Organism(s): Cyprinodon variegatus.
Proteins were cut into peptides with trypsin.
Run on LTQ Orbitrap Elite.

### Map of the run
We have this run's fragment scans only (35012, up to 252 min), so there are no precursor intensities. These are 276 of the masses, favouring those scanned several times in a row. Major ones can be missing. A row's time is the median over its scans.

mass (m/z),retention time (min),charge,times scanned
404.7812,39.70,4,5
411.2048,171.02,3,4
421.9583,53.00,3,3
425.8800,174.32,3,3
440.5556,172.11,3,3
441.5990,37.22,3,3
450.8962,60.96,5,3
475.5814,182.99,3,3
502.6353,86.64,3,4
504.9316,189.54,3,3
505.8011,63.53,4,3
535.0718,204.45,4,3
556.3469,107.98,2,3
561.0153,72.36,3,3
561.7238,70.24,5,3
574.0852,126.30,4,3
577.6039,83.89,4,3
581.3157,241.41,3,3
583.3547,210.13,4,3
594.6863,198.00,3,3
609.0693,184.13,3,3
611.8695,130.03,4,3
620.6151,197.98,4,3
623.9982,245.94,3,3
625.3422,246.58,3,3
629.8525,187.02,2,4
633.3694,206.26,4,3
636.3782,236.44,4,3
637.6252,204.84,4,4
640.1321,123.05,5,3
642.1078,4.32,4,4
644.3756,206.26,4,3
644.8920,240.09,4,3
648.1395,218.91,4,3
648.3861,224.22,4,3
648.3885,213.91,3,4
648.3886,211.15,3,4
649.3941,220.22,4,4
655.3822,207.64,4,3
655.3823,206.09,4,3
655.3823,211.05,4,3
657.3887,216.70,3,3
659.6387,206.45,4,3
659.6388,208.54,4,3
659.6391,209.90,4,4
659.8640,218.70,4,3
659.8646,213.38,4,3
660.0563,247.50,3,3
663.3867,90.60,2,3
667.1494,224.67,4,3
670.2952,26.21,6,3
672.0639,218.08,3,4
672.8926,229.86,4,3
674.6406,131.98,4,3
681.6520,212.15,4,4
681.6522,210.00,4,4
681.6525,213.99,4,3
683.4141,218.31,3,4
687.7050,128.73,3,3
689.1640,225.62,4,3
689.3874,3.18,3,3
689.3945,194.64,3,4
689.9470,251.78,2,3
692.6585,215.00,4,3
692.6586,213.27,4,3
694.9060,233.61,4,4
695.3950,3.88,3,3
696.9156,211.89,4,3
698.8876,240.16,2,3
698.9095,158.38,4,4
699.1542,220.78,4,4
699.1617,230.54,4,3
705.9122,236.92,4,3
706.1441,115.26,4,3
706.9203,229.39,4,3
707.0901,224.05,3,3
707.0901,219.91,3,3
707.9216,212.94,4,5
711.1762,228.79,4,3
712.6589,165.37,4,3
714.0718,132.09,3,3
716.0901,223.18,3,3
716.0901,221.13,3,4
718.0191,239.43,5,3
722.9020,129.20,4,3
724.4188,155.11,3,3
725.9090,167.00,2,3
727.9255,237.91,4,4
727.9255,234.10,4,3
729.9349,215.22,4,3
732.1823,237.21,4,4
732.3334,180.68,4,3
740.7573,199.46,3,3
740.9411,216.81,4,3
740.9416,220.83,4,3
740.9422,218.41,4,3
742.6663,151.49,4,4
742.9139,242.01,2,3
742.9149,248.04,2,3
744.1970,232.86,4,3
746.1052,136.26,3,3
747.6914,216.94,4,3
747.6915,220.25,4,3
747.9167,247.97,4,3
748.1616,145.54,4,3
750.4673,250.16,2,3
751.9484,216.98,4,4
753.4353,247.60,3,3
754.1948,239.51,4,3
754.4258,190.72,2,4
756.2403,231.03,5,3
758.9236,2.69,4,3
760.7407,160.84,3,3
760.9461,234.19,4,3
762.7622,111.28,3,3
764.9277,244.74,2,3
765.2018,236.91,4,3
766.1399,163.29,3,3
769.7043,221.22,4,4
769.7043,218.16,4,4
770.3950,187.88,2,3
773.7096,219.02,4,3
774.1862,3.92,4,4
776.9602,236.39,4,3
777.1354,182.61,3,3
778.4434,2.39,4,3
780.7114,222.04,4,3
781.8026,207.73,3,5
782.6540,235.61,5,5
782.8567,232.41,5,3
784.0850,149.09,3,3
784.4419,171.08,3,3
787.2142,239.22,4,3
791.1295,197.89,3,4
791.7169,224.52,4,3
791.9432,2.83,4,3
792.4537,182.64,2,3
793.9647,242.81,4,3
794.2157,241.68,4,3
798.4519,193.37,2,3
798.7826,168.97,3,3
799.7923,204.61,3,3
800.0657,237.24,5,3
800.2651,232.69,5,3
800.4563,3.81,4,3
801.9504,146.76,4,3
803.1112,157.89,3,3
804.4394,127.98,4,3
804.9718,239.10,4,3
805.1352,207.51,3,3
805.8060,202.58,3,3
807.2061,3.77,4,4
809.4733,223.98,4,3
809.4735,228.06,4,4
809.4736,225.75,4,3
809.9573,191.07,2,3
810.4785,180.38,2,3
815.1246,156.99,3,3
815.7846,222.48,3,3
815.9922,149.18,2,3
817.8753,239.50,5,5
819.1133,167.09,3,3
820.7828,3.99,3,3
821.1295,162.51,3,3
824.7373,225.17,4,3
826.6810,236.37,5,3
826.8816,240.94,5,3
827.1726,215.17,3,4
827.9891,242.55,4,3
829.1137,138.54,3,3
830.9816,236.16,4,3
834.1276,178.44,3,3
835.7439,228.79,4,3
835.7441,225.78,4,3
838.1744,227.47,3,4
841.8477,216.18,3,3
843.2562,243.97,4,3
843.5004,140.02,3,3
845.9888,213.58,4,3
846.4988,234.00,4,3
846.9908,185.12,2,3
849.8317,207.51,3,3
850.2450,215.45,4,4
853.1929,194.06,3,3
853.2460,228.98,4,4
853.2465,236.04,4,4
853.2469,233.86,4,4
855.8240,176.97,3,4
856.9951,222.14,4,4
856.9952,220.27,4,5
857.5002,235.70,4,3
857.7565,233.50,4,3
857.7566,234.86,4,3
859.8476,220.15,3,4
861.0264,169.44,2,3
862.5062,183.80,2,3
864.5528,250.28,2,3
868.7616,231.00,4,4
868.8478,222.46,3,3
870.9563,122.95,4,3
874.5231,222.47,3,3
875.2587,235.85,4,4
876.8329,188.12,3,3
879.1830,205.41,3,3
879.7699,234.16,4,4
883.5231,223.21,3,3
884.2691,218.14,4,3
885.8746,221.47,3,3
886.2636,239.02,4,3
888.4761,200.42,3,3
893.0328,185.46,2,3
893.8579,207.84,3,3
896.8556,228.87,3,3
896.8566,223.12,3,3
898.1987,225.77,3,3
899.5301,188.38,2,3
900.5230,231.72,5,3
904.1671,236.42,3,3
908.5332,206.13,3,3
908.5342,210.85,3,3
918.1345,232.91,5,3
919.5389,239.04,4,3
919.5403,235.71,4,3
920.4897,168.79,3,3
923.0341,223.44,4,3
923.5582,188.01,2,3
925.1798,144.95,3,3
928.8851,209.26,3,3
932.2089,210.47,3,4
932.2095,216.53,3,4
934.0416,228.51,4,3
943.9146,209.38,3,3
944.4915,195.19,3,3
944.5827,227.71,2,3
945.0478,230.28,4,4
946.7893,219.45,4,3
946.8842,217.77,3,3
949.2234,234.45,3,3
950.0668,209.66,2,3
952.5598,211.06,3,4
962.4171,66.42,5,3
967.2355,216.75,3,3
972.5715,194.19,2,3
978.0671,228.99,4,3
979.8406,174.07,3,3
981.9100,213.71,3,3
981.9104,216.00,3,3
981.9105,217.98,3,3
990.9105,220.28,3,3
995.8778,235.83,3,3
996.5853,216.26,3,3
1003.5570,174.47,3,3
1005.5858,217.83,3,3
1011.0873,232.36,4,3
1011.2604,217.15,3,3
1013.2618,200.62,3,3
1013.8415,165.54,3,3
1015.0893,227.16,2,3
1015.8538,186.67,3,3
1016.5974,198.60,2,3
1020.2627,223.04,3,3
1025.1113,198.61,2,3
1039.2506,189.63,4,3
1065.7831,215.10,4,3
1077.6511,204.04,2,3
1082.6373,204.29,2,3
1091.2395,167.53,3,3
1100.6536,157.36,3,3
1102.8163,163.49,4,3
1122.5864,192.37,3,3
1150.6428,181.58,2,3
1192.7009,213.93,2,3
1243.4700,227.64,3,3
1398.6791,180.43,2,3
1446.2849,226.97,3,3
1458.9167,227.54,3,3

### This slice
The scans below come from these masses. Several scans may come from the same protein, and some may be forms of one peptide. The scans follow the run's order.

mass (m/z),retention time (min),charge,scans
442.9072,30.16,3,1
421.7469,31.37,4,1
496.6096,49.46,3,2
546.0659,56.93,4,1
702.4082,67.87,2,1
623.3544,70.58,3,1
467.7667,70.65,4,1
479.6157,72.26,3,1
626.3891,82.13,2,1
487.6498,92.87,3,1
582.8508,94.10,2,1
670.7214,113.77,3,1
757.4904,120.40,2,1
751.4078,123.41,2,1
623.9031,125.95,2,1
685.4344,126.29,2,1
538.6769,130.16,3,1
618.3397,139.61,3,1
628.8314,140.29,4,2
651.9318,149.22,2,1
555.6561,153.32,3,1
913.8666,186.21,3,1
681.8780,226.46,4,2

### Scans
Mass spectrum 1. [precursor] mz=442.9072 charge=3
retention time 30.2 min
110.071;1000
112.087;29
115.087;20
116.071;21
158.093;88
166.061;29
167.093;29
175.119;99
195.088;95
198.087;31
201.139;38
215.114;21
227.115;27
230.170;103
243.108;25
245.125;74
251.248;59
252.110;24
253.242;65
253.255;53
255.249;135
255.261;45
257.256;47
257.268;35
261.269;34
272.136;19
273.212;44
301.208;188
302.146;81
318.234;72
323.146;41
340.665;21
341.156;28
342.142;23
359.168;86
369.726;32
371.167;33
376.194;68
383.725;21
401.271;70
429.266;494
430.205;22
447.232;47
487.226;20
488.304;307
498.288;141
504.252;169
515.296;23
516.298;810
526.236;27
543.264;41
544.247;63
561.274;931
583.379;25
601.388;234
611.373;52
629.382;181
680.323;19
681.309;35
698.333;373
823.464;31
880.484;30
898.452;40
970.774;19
Putative IDs:
  [TMT6plex]-AQSIHGGAGGSR, probability 0.99
Source protein: Keratin 18a, tandem duplicate 1 (A0A3Q2DAG1) (or a close relative)
Fragment annotation:
immonium H: 110.071
immonium R-17: 112.087
y1-17: 158.093
HG-28 internal: 167.093
y1: 175.119
HG internal: 195.088
y5-18^2: 215.114
whole tag: 230.170
GGAG internal: 243.108
y2-17: 245.125
HGG internal: 252.110
y7-18^2: 272.136
a1: 273.212
b1: 301.208
y3-17: 302.146
HGGA internal: 323.146
y8-18^2: 340.665
y8-17^2: 341.156
y4-17: 359.168
y4: 376.194
b5^2: 383.725
a2: 401.271
b2: 429.266
y5-17: 430.205
y5: 447.232
y6-17: 487.226
a3: 488.304
b3-18: 498.288
y6: 504.252
b3: 516.298
y7-18: 543.264
y7-17: 544.247
y7: 561.274
a4: 601.388
b4-18: 611.373
b4: 629.382
y8-18: 680.323
y8-17: 681.309
y8: 698.333
b6: 823.464
b7: 880.484
y10: 898.452

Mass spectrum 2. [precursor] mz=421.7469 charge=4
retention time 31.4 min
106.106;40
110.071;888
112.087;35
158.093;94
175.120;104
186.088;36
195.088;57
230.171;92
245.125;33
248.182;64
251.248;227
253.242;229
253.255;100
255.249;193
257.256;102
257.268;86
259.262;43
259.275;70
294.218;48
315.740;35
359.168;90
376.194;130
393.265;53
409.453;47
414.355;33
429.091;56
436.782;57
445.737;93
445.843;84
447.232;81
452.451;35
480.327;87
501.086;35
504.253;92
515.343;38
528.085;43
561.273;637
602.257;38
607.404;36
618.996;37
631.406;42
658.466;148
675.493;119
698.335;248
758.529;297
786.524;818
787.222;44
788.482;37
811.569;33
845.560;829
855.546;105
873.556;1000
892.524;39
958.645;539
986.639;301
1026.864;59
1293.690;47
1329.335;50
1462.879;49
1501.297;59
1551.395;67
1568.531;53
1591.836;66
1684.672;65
Against scan 1, this peptide measures about 357.26 Da heavier. Shared peaks include scan 1's y1, y4, y5, y6, y7 and y8. Shifted by that mass: scan 1's b1 to 658.466 (b2 here), b2 to 786.524 (b3 here), b3 to 873.556 (b4 here), b4 to 986.639 (b5 here).
Putative IDs:
  [TMT6plex]-K[TMT6plex]AQSIHGGAGGSR, probability 0.99
Source protein: Keratin 18a, tandem duplicate 1 (A0A3Q2DAG1) (or a close relative)
Fragment annotation:
immonium H: 110.071
immonium R-17: 112.087
y1-17: 158.093
y1: 175.120
GGA internal: 186.088
HG internal: 195.088
whole tag: 230.171
y2-17: 245.125
b1^2: 294.218
y4-17: 359.168
y4: 376.194
y5: 447.232
y6: 504.253
y7: 561.273
b2: 658.466
y8: 698.335
a3: 758.529
b3: 786.524
a4: 845.560
b4-18: 855.546
b4: 873.556
a5: 958.645
b5: 986.639

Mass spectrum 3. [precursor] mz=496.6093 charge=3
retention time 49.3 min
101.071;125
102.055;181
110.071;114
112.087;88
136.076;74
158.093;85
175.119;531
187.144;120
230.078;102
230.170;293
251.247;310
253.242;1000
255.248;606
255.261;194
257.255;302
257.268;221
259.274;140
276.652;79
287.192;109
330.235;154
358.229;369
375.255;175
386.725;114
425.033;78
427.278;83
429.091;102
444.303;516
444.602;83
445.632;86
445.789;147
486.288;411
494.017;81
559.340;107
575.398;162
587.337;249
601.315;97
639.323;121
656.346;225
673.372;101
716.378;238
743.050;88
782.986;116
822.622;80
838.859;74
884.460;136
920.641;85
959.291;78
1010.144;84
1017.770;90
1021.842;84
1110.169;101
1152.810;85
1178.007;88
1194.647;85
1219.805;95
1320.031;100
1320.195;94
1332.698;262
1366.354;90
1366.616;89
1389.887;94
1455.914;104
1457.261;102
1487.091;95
Putative IDs:
  [TMT6plex]-GAQTEVNDLRR, probability 0.99
Source protein: Keratin 18a, tandem duplicate 1 (A0A3Q2DAG1) (or a close relative)
Fragment annotation:
immonium Q: 101.071
immonium E: 102.055
immonium R-17: 112.087
y1-17: 158.093
y1: 175.119
whole tag: 230.170
b1: 287.192
a2: 330.235
b2: 358.229
y6^2: 386.725
y3-17: 427.278
y3: 444.303
b3: 486.288
a4: 559.340
b4: 587.337
y10^2: 601.315
y5-17: 656.346
y5: 673.372
b5: 716.378
y7-17: 884.460

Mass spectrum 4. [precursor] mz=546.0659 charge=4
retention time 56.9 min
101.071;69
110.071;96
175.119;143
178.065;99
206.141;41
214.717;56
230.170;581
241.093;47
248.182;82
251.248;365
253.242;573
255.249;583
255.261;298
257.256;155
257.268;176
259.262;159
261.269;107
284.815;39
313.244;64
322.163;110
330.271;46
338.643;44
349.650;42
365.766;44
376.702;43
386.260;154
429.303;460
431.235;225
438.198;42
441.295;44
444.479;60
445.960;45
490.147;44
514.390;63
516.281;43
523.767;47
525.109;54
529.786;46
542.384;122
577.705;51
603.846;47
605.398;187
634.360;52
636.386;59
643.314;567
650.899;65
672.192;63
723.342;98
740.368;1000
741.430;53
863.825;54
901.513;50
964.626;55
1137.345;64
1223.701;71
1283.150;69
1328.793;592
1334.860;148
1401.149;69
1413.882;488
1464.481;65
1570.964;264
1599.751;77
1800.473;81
Putative IDs:
  AK[TMT6plex]IQDK[TMT6plex]EGIPPDQQR, probability 0.99
Source protein: Ubiquitin-ribosomal protein eS31 fusion protein (A0A3Q2CF72)
Fragment annotation:
immonium Q: 101.071
y1: 175.119
whole tag: 230.170
y5^2: 322.163
b2: 429.303
y3: 431.235
PPDQ internal: 438.198
a3: 514.390
b3: 542.384
b7^2: 636.386
y5: 643.314
y6-17: 723.342
y6: 740.368
b8: 1328.793

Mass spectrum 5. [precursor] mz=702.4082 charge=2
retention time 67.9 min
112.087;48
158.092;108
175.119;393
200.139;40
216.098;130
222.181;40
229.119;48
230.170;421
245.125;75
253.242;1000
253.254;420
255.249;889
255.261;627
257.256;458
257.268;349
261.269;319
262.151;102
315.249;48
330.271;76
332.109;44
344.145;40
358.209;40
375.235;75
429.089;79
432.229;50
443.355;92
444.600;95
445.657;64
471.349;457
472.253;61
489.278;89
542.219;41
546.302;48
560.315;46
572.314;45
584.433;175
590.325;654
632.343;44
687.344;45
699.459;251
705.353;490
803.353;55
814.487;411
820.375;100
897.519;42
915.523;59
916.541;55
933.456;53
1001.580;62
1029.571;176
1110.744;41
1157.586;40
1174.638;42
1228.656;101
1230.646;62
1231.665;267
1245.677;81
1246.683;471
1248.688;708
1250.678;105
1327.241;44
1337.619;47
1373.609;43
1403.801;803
Putative IDs:
  K[TMT6plex]LIDDTNLSR, probability 0.80
  [TMT6plex]-KLIDDTNLSR, probability 0.20
Source protein: Keratin 18a, tandem duplicate 1 (A0A3Q2DAG1) (or a close relative)
Fragment annotation (first sequence):
immonium R-17: 112.087
y1-17: 158.092
y1: 175.119
whole tag: 230.170
y2-17: 245.125
y2: 262.151
a1: 330.271
DDT internal: 332.109
IDD internal: 344.145
y3-17: 358.209
y3: 375.235
a2: 443.355
b2: 471.349
y4-17: 472.253
y4: 489.278
y5-18: 572.314
b3: 584.433
y5: 590.325
y6-18: 687.344
b4: 699.459
y6: 705.353
y7-17: 803.353
b5: 814.487
y7: 820.375
b6-18: 897.519
y8: 933.456
a7: 1001.580
b7: 1029.571
parent: 1403.801

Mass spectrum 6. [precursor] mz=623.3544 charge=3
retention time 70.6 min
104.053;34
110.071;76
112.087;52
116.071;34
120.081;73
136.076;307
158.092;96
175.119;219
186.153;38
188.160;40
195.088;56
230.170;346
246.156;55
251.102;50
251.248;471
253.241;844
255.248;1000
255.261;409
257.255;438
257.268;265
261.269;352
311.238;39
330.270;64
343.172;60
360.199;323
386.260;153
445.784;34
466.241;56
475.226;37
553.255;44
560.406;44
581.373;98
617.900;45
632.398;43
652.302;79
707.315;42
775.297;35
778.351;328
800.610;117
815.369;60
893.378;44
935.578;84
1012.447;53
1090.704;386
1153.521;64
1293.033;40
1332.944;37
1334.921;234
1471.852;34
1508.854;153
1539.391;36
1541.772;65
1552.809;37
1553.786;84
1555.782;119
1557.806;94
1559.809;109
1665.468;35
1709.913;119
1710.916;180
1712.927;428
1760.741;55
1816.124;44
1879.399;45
Putative IDs:
  [TMT6plex]-KK[TMT6plex]IFDATMDNAR, probability 0.60
  K[TMT6plex]K[TMT6plex]IFDATMDNAR, probability 0.40
Source protein: Keratin 18a, tandem duplicate 1 (A0A3Q2DAG1) (or a close relative)
Fragment annotation (first sequence):
immonium M: 104.053
immonium R-17: 112.087
immonium F: 120.081
y1-17: 158.092
y1: 175.119
whole tag: 230.170
y2: 246.156
a1: 330.270
y3-17: 343.172
y3: 360.199
y4: 475.226
b6^2: 581.373
y6: 707.315
y7: 778.351
a3: 800.610
y8: 893.378
b5: 1090.704
y10: 1153.521
b9: 1508.854

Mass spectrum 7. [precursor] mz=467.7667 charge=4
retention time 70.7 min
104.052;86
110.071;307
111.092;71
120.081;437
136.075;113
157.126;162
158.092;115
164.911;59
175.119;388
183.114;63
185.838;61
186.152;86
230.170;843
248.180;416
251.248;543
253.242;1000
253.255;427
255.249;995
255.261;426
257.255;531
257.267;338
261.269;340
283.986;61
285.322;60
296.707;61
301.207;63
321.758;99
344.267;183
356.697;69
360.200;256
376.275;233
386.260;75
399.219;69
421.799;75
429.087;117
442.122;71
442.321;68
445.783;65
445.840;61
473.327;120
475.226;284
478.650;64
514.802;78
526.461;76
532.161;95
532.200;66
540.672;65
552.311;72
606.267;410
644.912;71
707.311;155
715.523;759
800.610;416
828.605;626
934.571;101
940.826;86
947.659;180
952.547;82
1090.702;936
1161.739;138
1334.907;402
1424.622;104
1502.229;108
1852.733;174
Putative IDs:
  K[TMT6plex]K[TMT6plex]IFDATMDNAR, probability 0.98
Source protein: Keratin 18a, tandem duplicate 1 (A0A3Q2DAG1) (or a close relative)
Fragment annotation:
immonium M: 104.052
immonium F: 120.081
y1-17: 158.092
y1: 175.119
whole tag: 230.170
y3: 360.200
y4: 475.226
y5: 606.267
y6: 707.311
b2: 715.523
a3: 800.610
b3: 828.605
b5: 1090.702
b6: 1161.739

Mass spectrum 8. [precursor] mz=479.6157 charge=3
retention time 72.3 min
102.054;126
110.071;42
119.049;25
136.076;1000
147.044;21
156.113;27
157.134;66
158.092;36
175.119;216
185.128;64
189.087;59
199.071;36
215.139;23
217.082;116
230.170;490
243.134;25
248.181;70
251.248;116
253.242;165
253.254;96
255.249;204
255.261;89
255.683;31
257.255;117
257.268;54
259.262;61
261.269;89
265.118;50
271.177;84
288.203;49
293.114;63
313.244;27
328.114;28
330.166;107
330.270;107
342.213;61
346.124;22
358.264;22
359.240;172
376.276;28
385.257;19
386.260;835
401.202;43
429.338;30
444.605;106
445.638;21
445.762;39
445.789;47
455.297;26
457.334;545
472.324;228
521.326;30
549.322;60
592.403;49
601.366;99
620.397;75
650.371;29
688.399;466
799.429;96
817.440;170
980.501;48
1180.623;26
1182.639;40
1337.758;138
Putative IDs:
  VK[TMT6plex]YESELAIR, probability 0.99
Source protein: Keratin 18a, tandem duplicate 1 (A0A3Q2DAG1) (or a close relative)
Fragment annotation:
immonium E: 102.054
immonium Y: 136.076
LA-28 internal: 157.134
y1-17: 158.092
y1: 175.119
LA internal: 185.128
ES-28 internal: 189.087
ES-18 internal: 199.071
EL-28 internal: 215.139
ES internal: 217.082
whole tag: 230.170
EL internal: 243.134
YE-28 internal: 265.118
y2-17: 271.177
y2: 288.203
YE internal: 293.114
ESE-18 internal: 328.114
SEL internal: 330.166
y3-17: 342.213
ESE internal: 346.124
y3: 359.240
SELA internal: 401.202
a2: 429.338
y4-17: 455.297
b2: 457.334
y4: 472.324
K[TMT6plex]Y internal: 521.326
a3: 592.403
y5: 601.366
b3: 620.397
K[TMT6plex]YE internal: 650.371
y6: 688.399
y7-18: 799.429
y7: 817.440
y8: 980.501
y9: 1337.758

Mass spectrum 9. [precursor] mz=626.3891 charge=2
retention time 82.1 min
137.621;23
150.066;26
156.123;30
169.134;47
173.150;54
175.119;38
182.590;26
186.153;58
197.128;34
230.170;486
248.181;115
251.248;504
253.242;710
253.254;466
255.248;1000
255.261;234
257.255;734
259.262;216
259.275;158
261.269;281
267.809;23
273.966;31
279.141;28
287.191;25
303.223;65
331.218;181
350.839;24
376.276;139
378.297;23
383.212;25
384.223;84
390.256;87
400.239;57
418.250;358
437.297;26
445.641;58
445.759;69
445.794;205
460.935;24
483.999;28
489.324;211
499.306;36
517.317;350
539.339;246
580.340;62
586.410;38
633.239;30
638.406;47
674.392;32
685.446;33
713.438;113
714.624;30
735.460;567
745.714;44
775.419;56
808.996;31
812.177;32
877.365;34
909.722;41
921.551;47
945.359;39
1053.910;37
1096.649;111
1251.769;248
Putative IDs:
  [TMT6plex]-TSVPVYK[TMT6plex], probability 0.99
Source protein: Keratin 18a, tandem duplicate 1 (A0A3Q2DAG1) (or a close relative)
Fragment annotation:
whole tag: 230.170
a1: 303.223
b1: 331.218
y1: 376.276
a2: 390.256
b2-18: 400.239
b2: 418.250
a3: 489.324
b3-18: 499.306
b3: 517.317
y2: 539.339
y3: 638.406
a5: 685.446
b5: 713.438
y4: 735.460
parent: 1251.769

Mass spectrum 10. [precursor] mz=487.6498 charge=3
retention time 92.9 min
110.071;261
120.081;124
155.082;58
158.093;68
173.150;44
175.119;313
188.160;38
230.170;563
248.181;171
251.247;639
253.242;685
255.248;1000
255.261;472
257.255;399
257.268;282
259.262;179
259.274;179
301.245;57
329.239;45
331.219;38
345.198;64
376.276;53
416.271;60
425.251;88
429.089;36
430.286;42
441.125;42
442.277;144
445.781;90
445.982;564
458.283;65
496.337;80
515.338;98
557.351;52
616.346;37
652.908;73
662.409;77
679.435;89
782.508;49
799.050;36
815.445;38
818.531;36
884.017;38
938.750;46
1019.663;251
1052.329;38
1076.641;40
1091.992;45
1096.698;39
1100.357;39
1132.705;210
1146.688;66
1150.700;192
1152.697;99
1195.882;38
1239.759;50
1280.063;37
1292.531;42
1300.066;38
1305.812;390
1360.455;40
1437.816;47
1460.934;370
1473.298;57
Putative IDs:
  [TMT6plex]-VSVFK[TMT6plex]PGLR, probability 0.85
Source protein: Single-stranded DNA binding protein 1 (A0A3Q2D3D5)
Fragment annotation:
immonium F: 120.081
y1-17: 158.093
y1: 175.119
whole tag: 230.170
a1: 301.245
b1: 329.239
b2: 416.271
y4-17: 425.251
y4: 442.277
b3: 515.338
b4: 662.409
y5-17: 782.508
b5: 1019.663
y8: 1132.705
parent: 1460.934

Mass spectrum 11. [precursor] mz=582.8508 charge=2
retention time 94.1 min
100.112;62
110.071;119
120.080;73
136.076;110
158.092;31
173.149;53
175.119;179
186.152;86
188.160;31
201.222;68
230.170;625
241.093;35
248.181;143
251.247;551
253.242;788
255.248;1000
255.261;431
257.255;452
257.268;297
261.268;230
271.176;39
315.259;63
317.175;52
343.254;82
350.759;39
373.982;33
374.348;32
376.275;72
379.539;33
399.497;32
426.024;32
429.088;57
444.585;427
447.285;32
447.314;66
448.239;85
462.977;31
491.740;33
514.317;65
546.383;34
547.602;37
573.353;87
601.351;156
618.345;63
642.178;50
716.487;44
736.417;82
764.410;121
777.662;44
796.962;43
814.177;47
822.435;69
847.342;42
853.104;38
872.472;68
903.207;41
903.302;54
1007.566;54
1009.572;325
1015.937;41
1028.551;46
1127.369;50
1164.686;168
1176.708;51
Putative IDs:
  [TMT6plex]-IGNSYIIR, probability 0.90
Source protein: Regulator of microtubule dynamics protein 1 (A0A3Q2DIT2)
Fragment annotation:
immonium Y: 136.076
y1-17: 158.092
y1: 175.119
whole tag: 230.170
y2-17: 271.176
a1: 315.259
b1: 343.254
b3: 514.317
a4: 573.353
b4: 601.351
a5: 736.417
b5: 764.410
y7: 822.435
parent: 1164.686

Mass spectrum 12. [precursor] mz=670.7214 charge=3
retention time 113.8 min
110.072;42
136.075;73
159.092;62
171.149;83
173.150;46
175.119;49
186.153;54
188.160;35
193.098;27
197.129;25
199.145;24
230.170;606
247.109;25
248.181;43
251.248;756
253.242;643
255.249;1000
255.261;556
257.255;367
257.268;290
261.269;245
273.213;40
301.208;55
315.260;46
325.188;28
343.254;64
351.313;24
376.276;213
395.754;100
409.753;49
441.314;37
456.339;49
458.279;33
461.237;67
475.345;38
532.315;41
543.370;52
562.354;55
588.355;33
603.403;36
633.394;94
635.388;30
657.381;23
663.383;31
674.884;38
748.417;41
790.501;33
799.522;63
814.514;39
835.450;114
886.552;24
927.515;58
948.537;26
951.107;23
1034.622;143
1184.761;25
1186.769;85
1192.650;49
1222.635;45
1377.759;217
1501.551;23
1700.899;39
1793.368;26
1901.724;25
Putative IDs:
  [TMT6plex]-AC[Carbamidomethyl]K[TMT6plex]PFLSDAWK[TMT6plex], probability 0.99
Source protein: Zgc:136858 (A0A3Q2CQH3)
Fragment annotation:
immonium W: 159.092
whole tag: 230.170
a1: 273.213
b1: 301.208
y1: 376.276
b3^2: 409.753
b4^2: 458.279
b2: 461.237
y2: 562.354
b6^2: 588.355
y3: 633.394
y4: 748.417
a3: 790.501
y5: 835.450
y6: 948.537
y8: 1192.650
b8: 1377.759

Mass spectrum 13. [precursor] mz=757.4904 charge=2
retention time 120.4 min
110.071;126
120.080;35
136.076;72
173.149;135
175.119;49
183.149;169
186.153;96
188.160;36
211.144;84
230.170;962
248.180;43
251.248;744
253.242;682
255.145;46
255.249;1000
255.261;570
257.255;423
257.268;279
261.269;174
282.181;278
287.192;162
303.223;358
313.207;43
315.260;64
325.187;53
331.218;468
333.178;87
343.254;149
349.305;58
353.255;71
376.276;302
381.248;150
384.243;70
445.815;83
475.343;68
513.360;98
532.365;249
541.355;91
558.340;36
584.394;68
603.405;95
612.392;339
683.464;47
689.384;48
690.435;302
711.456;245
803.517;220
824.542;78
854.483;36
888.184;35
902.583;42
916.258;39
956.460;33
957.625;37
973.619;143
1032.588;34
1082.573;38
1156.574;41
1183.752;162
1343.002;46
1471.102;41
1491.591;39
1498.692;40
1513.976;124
Putative IDs:
  [TMT6plex]-TPIAVISAGVK[TMT6plex], probability 0.99
Source protein: Zgc:136858 (A0A3Q2CQH3)
Fragment annotation:
whole tag: 230.170
PIA internal: 282.181
a1: 303.223
b1: 331.218
y1: 376.276
PIAV internal: 381.248
y2: 475.343
a3: 513.360
y3: 532.365
b3: 541.355
a4: 584.394
y4: 603.405
b4: 612.392
a5: 683.464
y5: 690.435
b5: 711.456
y6: 803.517
b6: 824.542
y7: 902.583
y8: 973.619
y10: 1183.752
parent: 1513.976

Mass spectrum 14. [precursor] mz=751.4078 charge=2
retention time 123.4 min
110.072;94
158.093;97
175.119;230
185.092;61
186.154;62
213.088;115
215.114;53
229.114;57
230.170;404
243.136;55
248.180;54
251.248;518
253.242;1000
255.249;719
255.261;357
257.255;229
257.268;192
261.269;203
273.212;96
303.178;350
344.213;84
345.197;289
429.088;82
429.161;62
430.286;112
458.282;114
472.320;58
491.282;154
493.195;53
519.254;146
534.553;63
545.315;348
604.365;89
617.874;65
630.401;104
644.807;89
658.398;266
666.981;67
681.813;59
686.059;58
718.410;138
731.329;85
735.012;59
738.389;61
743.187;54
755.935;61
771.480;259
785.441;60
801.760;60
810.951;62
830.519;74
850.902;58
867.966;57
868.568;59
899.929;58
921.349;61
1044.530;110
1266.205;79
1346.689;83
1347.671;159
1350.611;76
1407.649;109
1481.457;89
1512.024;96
Putative IDs:
  [TMT6plex]-DLSLLPDTDAGR, probability 0.99
Source protein: Regulator of microtubule dynamics protein 1 (A0A3Q2DIT2)
Fragment annotation:
y1-17: 158.093
y1: 175.119
y2-17: 215.114
whole tag: 230.170
y3: 303.178
b1: 345.197
PDTD internal: 429.161
a2: 430.286
b2: 458.282
y5: 519.254
b3: 545.315
a4: 630.401
b4: 658.398
y7: 731.329
b5: 771.480
y10: 1044.530

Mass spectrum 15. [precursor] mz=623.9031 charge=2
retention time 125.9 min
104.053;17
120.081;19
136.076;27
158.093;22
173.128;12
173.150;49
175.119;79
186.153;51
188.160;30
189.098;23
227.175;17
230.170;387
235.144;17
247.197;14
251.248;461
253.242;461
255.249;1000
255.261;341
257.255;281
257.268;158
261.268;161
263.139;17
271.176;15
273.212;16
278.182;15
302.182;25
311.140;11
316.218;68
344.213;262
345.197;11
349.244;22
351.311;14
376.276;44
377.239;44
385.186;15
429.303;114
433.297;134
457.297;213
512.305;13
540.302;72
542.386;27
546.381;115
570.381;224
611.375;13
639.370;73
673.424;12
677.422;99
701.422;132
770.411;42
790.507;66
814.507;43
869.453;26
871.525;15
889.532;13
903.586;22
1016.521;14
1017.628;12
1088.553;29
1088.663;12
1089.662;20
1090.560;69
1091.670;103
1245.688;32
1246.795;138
Putative IDs:
  [TMT6plex]-NLLMLGK[TMT6plex], probability 0.99
Source protein: Regulator of microtubule dynamics protein 1 (A0A3Q2DIT2)
Fragment annotation:
immonium M: 104.053
whole tag: 230.170
a1: 316.218
b1: 344.213
y1: 376.276
a2: 429.303
y2: 433.297
b2: 457.297
a3: 542.386
y3: 546.381
b3: 570.381
a4: 673.424
y4: 677.422
b4: 701.422
y5: 790.507
b5: 814.507
b6: 871.525
y6: 903.586
parent: 1246.795

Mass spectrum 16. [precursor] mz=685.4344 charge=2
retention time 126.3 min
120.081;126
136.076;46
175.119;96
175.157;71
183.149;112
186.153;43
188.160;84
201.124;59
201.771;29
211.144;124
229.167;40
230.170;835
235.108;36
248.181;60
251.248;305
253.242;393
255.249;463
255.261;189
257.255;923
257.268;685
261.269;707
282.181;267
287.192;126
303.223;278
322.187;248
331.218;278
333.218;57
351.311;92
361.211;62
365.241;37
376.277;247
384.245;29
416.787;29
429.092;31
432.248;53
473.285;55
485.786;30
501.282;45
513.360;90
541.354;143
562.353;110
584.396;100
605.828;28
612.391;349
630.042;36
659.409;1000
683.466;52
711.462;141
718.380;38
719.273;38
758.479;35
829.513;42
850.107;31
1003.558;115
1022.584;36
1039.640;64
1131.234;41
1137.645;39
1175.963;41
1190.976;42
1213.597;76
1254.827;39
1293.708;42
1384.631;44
Putative IDs:
  [TMT6plex]-TPIAVPWK[TMT6plex], probability 0.99
Source protein: Vitellogenin 3, phosvitinless (A0A3Q2CDP0)
Fragment annotation:
whole tag: 230.170
PIA internal: 282.181
a1: 303.223
b1: 331.218
y1: 376.277
a3: 513.360
b3: 541.354
y2: 562.353
a4: 584.396
b4: 612.391
y3: 659.409
a5: 683.466
b5: 711.462
y4: 758.479
y5: 829.513
y7: 1039.640

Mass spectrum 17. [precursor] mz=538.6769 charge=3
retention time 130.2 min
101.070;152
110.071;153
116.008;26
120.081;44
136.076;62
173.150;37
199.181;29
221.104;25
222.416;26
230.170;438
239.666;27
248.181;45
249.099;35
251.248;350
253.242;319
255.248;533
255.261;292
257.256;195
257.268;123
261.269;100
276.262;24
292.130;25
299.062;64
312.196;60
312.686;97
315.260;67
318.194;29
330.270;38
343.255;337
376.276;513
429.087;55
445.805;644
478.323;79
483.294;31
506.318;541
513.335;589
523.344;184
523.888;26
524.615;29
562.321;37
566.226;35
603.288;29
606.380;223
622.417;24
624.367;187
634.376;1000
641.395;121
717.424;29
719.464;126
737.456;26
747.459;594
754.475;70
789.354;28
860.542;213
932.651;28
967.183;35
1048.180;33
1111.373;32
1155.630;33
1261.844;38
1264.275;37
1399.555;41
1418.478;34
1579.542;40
Putative IDs:
  [TMT6plex]-LYQLLLQHK[TMT6plex], probability 0.99
Source protein: Regulator of microtubule dynamics protein 1 (A0A3Q2DIT2)
Fragment annotation:
immonium Q: 101.070
immonium H: 110.071
immonium Y: 136.076
whole tag: 230.170
YQ internal: 292.130
y3-17^2: 312.686
a1: 315.260
b1: 343.255
y1: 376.276
a2: 478.323
b2: 506.318
y2: 513.335
a3: 606.380
y3-17: 624.367
b3: 634.376
y3: 641.395
a4: 719.464
y4-17: 737.456
b4: 747.459
y4: 754.475
b5: 860.542

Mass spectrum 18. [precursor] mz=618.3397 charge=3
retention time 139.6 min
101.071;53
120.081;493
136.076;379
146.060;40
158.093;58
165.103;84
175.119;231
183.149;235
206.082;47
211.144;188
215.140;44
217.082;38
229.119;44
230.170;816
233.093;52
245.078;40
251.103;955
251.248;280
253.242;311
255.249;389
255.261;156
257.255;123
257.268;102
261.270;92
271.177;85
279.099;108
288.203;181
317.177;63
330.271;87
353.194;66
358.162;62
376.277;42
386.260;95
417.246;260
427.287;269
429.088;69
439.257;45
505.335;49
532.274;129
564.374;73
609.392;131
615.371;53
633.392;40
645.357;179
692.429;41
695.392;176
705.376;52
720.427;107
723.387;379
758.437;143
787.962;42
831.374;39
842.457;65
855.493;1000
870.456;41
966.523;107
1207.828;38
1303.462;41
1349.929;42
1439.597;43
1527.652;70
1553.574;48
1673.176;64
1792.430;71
Putative IDs:
  DYSK[TMT6plex]FQPIIDELR, probability 0.99
Source protein: Keratin 18a, tandem duplicate 1 (A0A3Q2DAG1) (or a close relative)
Fragment annotation:
immonium Q: 101.071
immonium F: 120.081
immonium Y: 136.076
y1-17: 158.093
y1: 175.119
PI-28 internal: 183.149
PI internal: 211.144
DE-28 internal: 217.082
ID internal: 229.119
whole tag: 230.170
DE internal: 245.078
a2: 251.103
y2-17: 271.177
b2: 279.099
y2: 288.203
b4-18^2: 353.194
IDE internal: 358.162
y3: 417.246
PIID internal: 439.257
K[TMT6plex]F internal: 505.335
y4: 532.274
K[TMT6plex]FQ internal: 633.392
y5: 645.357
a4: 695.392
b4-18: 705.376
SK[TMT6plex]FQ internal: 720.427
b4: 723.387
y6: 758.437
y11^2: 787.962
a5: 842.457
y7: 855.493
b5: 870.456
y8-17: 966.523

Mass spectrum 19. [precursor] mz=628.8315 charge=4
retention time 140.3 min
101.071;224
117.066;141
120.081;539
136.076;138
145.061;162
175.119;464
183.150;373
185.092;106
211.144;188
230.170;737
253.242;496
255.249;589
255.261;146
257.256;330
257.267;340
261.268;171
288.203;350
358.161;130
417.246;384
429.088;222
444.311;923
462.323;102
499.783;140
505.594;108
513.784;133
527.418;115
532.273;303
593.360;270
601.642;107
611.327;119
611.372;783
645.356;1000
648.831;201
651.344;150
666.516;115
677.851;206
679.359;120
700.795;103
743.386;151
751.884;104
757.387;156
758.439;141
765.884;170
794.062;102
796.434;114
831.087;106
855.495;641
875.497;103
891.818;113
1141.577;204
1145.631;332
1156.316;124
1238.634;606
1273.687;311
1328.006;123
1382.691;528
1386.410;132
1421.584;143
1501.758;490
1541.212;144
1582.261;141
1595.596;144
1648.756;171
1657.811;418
Relative to scan 18, the neutral mass is about 659.30 Da heavier. Shared peaks include that scan's y1, y2, y3, y4, y5, y6 and y7. Shifted by that mass: that scan's b4 to 1382.691 (b10 here).
Putative IDs:
  SGPDFRDYSK[TMT6plex]FQPIIDELR, probability 0.99
Source protein: Keratin 18a, tandem duplicate 1 (A0A3Q2DAG1) (or a close relative)
Fragment annotation:
immonium Q: 101.071
a2: 117.066
immonium F: 120.081
immonium Y: 136.076
b2: 145.061
y1: 175.119
whole tag: 230.170
y2: 288.203
IDE internal: 358.161
y3: 417.246
y4: 532.273
y5: 645.356
y6: 758.439
y7: 855.495
b10: 1382.691
b12: 1657.811

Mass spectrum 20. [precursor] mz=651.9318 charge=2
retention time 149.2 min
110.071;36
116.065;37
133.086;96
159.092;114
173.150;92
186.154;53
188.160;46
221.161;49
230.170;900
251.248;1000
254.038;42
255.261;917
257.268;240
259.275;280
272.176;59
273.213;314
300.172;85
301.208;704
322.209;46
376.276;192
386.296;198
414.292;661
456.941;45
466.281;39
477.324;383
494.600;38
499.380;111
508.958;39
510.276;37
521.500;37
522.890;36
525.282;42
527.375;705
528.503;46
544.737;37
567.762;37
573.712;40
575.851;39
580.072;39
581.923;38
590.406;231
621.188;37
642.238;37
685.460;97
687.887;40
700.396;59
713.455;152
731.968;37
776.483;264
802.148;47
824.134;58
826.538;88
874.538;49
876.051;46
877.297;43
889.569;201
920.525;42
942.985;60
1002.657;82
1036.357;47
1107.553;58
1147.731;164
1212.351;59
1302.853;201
Putative IDs:
  [TMT6plex]-ALLWLTK[TMT6plex], probability 0.99
Source protein: Regulator of microtubule dynamics protein 1 (A0A3Q2DIT2)
Fragment annotation:
immonium W: 159.092
whole tag: 230.170
LW-28 internal: 272.176
a1: 273.213
LW internal: 300.172
b1: 301.208
y1: 376.276
a2: 386.296
b2: 414.292
y2: 477.324
a3: 499.380
b3: 527.375
y3: 590.406
a4: 685.460
b4: 713.455
y4: 776.483
b5: 826.538
y5: 889.569
y6: 1002.657
parent: 1302.853

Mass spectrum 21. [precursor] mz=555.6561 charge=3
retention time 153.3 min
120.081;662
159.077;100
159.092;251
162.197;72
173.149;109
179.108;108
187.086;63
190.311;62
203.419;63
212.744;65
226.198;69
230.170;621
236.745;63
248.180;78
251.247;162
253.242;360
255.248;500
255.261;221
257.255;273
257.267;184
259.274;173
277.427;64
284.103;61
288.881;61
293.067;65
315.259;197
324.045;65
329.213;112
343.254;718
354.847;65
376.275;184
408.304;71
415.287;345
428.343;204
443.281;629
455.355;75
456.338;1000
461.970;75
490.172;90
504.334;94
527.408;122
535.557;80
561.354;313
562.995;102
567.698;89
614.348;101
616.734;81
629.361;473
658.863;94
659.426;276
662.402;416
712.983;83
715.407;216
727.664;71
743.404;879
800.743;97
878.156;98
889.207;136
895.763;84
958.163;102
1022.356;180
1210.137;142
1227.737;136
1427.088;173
Putative IDs:
  [TMT6plex]-GGVWNFLTGQK[TMT6plex], probability 0.95
Source protein: RPE-retinal G protein-coupled receptor (A0A3Q2CKL9)
Fragment annotation:
immonium F: 120.081
immonium W: 159.092
whole tag: 230.170
y1: 376.275
a3: 415.287
b3: 443.281
y2: 504.334
y3: 561.354
b4: 629.361
y4: 662.402
a5: 715.407
b5: 743.404

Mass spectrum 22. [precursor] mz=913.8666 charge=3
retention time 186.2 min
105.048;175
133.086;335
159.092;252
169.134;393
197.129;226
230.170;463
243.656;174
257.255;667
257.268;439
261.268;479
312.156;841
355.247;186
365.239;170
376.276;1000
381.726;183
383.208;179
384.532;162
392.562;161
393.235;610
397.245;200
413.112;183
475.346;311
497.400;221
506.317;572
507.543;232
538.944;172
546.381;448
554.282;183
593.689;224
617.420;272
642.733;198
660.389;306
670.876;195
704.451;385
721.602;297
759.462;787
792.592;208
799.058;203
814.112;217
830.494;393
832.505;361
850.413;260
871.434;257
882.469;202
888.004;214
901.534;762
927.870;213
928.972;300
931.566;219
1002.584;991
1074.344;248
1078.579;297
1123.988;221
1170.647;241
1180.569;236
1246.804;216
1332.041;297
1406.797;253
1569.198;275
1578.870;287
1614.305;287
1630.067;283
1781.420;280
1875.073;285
Putative IDs:
  [TMT6plex]-YLPGVAATPVDLPVWVQSAAVK[TMT6plex], probability 0.99
Source protein: Vitellogenin 3, phosvitinless (A0A3Q2CDP0)
Fragment annotation:
immonium W: 159.092
whole tag: 230.170
PVD internal: 312.156
a1: 365.239
y1: 376.276
PVW internal: 383.208
b1: 393.235
y2: 475.346
b2: 506.317
y3: 546.381
y4: 617.420
b4: 660.389
y5: 704.451
b5: 759.462
b6: 830.494
y6: 832.505
b7: 901.534
y7: 931.566
b8: 1002.584

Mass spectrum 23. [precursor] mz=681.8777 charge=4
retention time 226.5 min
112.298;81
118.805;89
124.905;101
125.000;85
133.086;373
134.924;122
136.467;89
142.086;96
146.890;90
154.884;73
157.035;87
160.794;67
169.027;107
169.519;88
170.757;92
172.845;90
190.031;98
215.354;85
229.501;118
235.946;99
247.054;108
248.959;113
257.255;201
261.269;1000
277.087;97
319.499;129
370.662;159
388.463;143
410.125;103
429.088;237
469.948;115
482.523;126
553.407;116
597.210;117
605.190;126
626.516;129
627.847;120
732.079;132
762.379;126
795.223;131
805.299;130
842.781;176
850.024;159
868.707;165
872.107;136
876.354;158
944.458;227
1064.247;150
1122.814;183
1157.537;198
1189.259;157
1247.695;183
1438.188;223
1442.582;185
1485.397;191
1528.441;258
Putative IDs: unassigned

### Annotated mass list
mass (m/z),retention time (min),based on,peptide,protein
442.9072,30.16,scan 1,[TMT6plex]-AQSIHGGAGGSR,"Keratin 18a, tandem duplicate 1 (A0A3Q2DAG1) (or a close relative)"
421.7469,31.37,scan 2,[TMT6plex]-K[TMT6plex]AQSIHGGAGGSR,"Keratin 18a, tandem duplicate 1 (A0A3Q2DAG1) (or a close relative)"
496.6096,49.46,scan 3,[TMT6plex]-GAQTEVNDLRR,"Keratin 18a, tandem duplicate 1 (A0A3Q2DAG1) (or a close relative)"
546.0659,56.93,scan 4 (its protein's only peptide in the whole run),AK[TMT6plex]IQDK[TMT6plex]EGIPPDQQR,Ubiquitin-ribosomal protein eS31 fusion protein (A0A3Q2CF72) (rests on one peptide)
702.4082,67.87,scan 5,K[TMT6plex]LIDDTNLSR (site uncertain),"Keratin 18a, tandem duplicate 1 (A0A3Q2DAG1) (or a close relative)"
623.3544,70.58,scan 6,[TMT6plex]-KK[TMT6plex]IFDATMDNAR (site uncertain),"Keratin 18a, tandem duplicate 1 (A0A3Q2DAG1) (or a close relative)"
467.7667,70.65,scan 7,K[TMT6plex]K[TMT6plex]IFDATMDNAR,"Keratin 18a, tandem duplicate 1 (A0A3Q2DAG1) (or a close relative)"
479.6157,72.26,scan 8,VK[TMT6plex]YESELAIR,"Keratin 18a, tandem duplicate 1 (A0A3Q2DAG1) (or a close relative)"
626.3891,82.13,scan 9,[TMT6plex]-TSVPVYK[TMT6plex],"Keratin 18a, tandem duplicate 1 (A0A3Q2DAG1) (or a close relative)"
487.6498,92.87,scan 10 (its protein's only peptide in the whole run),[TMT6plex]-VSVFK[TMT6plex]PGLR,Single-stranded DNA binding protein 1 (A0A3Q2D3D5) (rests on one peptide)
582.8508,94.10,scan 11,[TMT6plex]-IGNSYIIR,Regulator of microtubule dynamics protein 1 (A0A3Q2DIT2)
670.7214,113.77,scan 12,[TMT6plex]-AC[Carbamidomethyl]K[TMT6plex]PFLSDAWK[TMT6plex],Zgc:136858 (A0A3Q2CQH3)
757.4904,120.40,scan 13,[TMT6plex]-TPIAVISAGVK[TMT6plex],Zgc:136858 (A0A3Q2CQH3)
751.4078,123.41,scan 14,[TMT6plex]-DLSLLPDTDAGR,Regulator of microtubule dynamics protein 1 (A0A3Q2DIT2)
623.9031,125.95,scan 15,[TMT6plex]-NLLMLGK[TMT6plex],Regulator of microtubule dynamics protein 1 (A0A3Q2DIT2)
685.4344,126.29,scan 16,[TMT6plex]-TPIAVPWK[TMT6plex],"Vitellogenin 3, phosvitinless (A0A3Q2CDP0)"
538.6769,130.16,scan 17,[TMT6plex]-LYQLLLQHK[TMT6plex],Regulator of microtubule dynamics protein 1 (A0A3Q2DIT2)
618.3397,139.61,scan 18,DYSK[TMT6plex]FQPIIDELR,"Keratin 18a, tandem duplicate 1 (A0A3Q2DAG1) (or a close relative)"
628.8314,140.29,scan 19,SGPDFRDYSK[TMT6plex]FQPIIDELR,"Keratin 18a, tandem duplicate 1 (A0A3Q2DAG1) (or a close relative)"
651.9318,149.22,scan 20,[TMT6plex]-ALLWLTK[TMT6plex],Regulator of microtubule dynamics protein 1 (A0A3Q2DIT2)
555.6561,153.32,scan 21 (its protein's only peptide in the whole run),[TMT6plex]-GGVWNFLTGQK[TMT6plex],RPE-retinal G protein-coupled receptor (A0A3Q2CKL9) (rests on one peptide)
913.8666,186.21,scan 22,[TMT6plex]-YLPGVAATPVDLPVWVQSAAVK[TMT6plex],"Vitellogenin 3, phosvitinless (A0A3Q2CDP0)"
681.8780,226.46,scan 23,unassigned,-

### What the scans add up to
- Scans 1, 2, 3, 5, 6, 7, 8, 9, 18 and 19: 9 peptides of Keratin 18a, tandem duplicate 1 (A0A3Q2DAG1). These scans cover residues 27-45, 125-155, 172-181, 193-202 and 297-307 of its 434 residues.
- Scans 11, 14, 15, 17 and 20: 5 peptides of Regulator of microtubule dynamics protein 1 (A0A3Q2DIT2). These scans cover residues 100-108, 125-136, 182-189, 260-266 and 277-283 of its 308 residues.
- Scans 12 and 13: 2 peptides of Zgc:136858 (A0A3Q2CQH3). These scans cover residues 40-50 and 368-378 of its 447 residues.
- Scans 16 and 22: 2 peptides of Vitellogenin 3, phosvitinless (A0A3Q2CDP0). These scans cover residues 493-514 and 865-872 of its 1236 residues.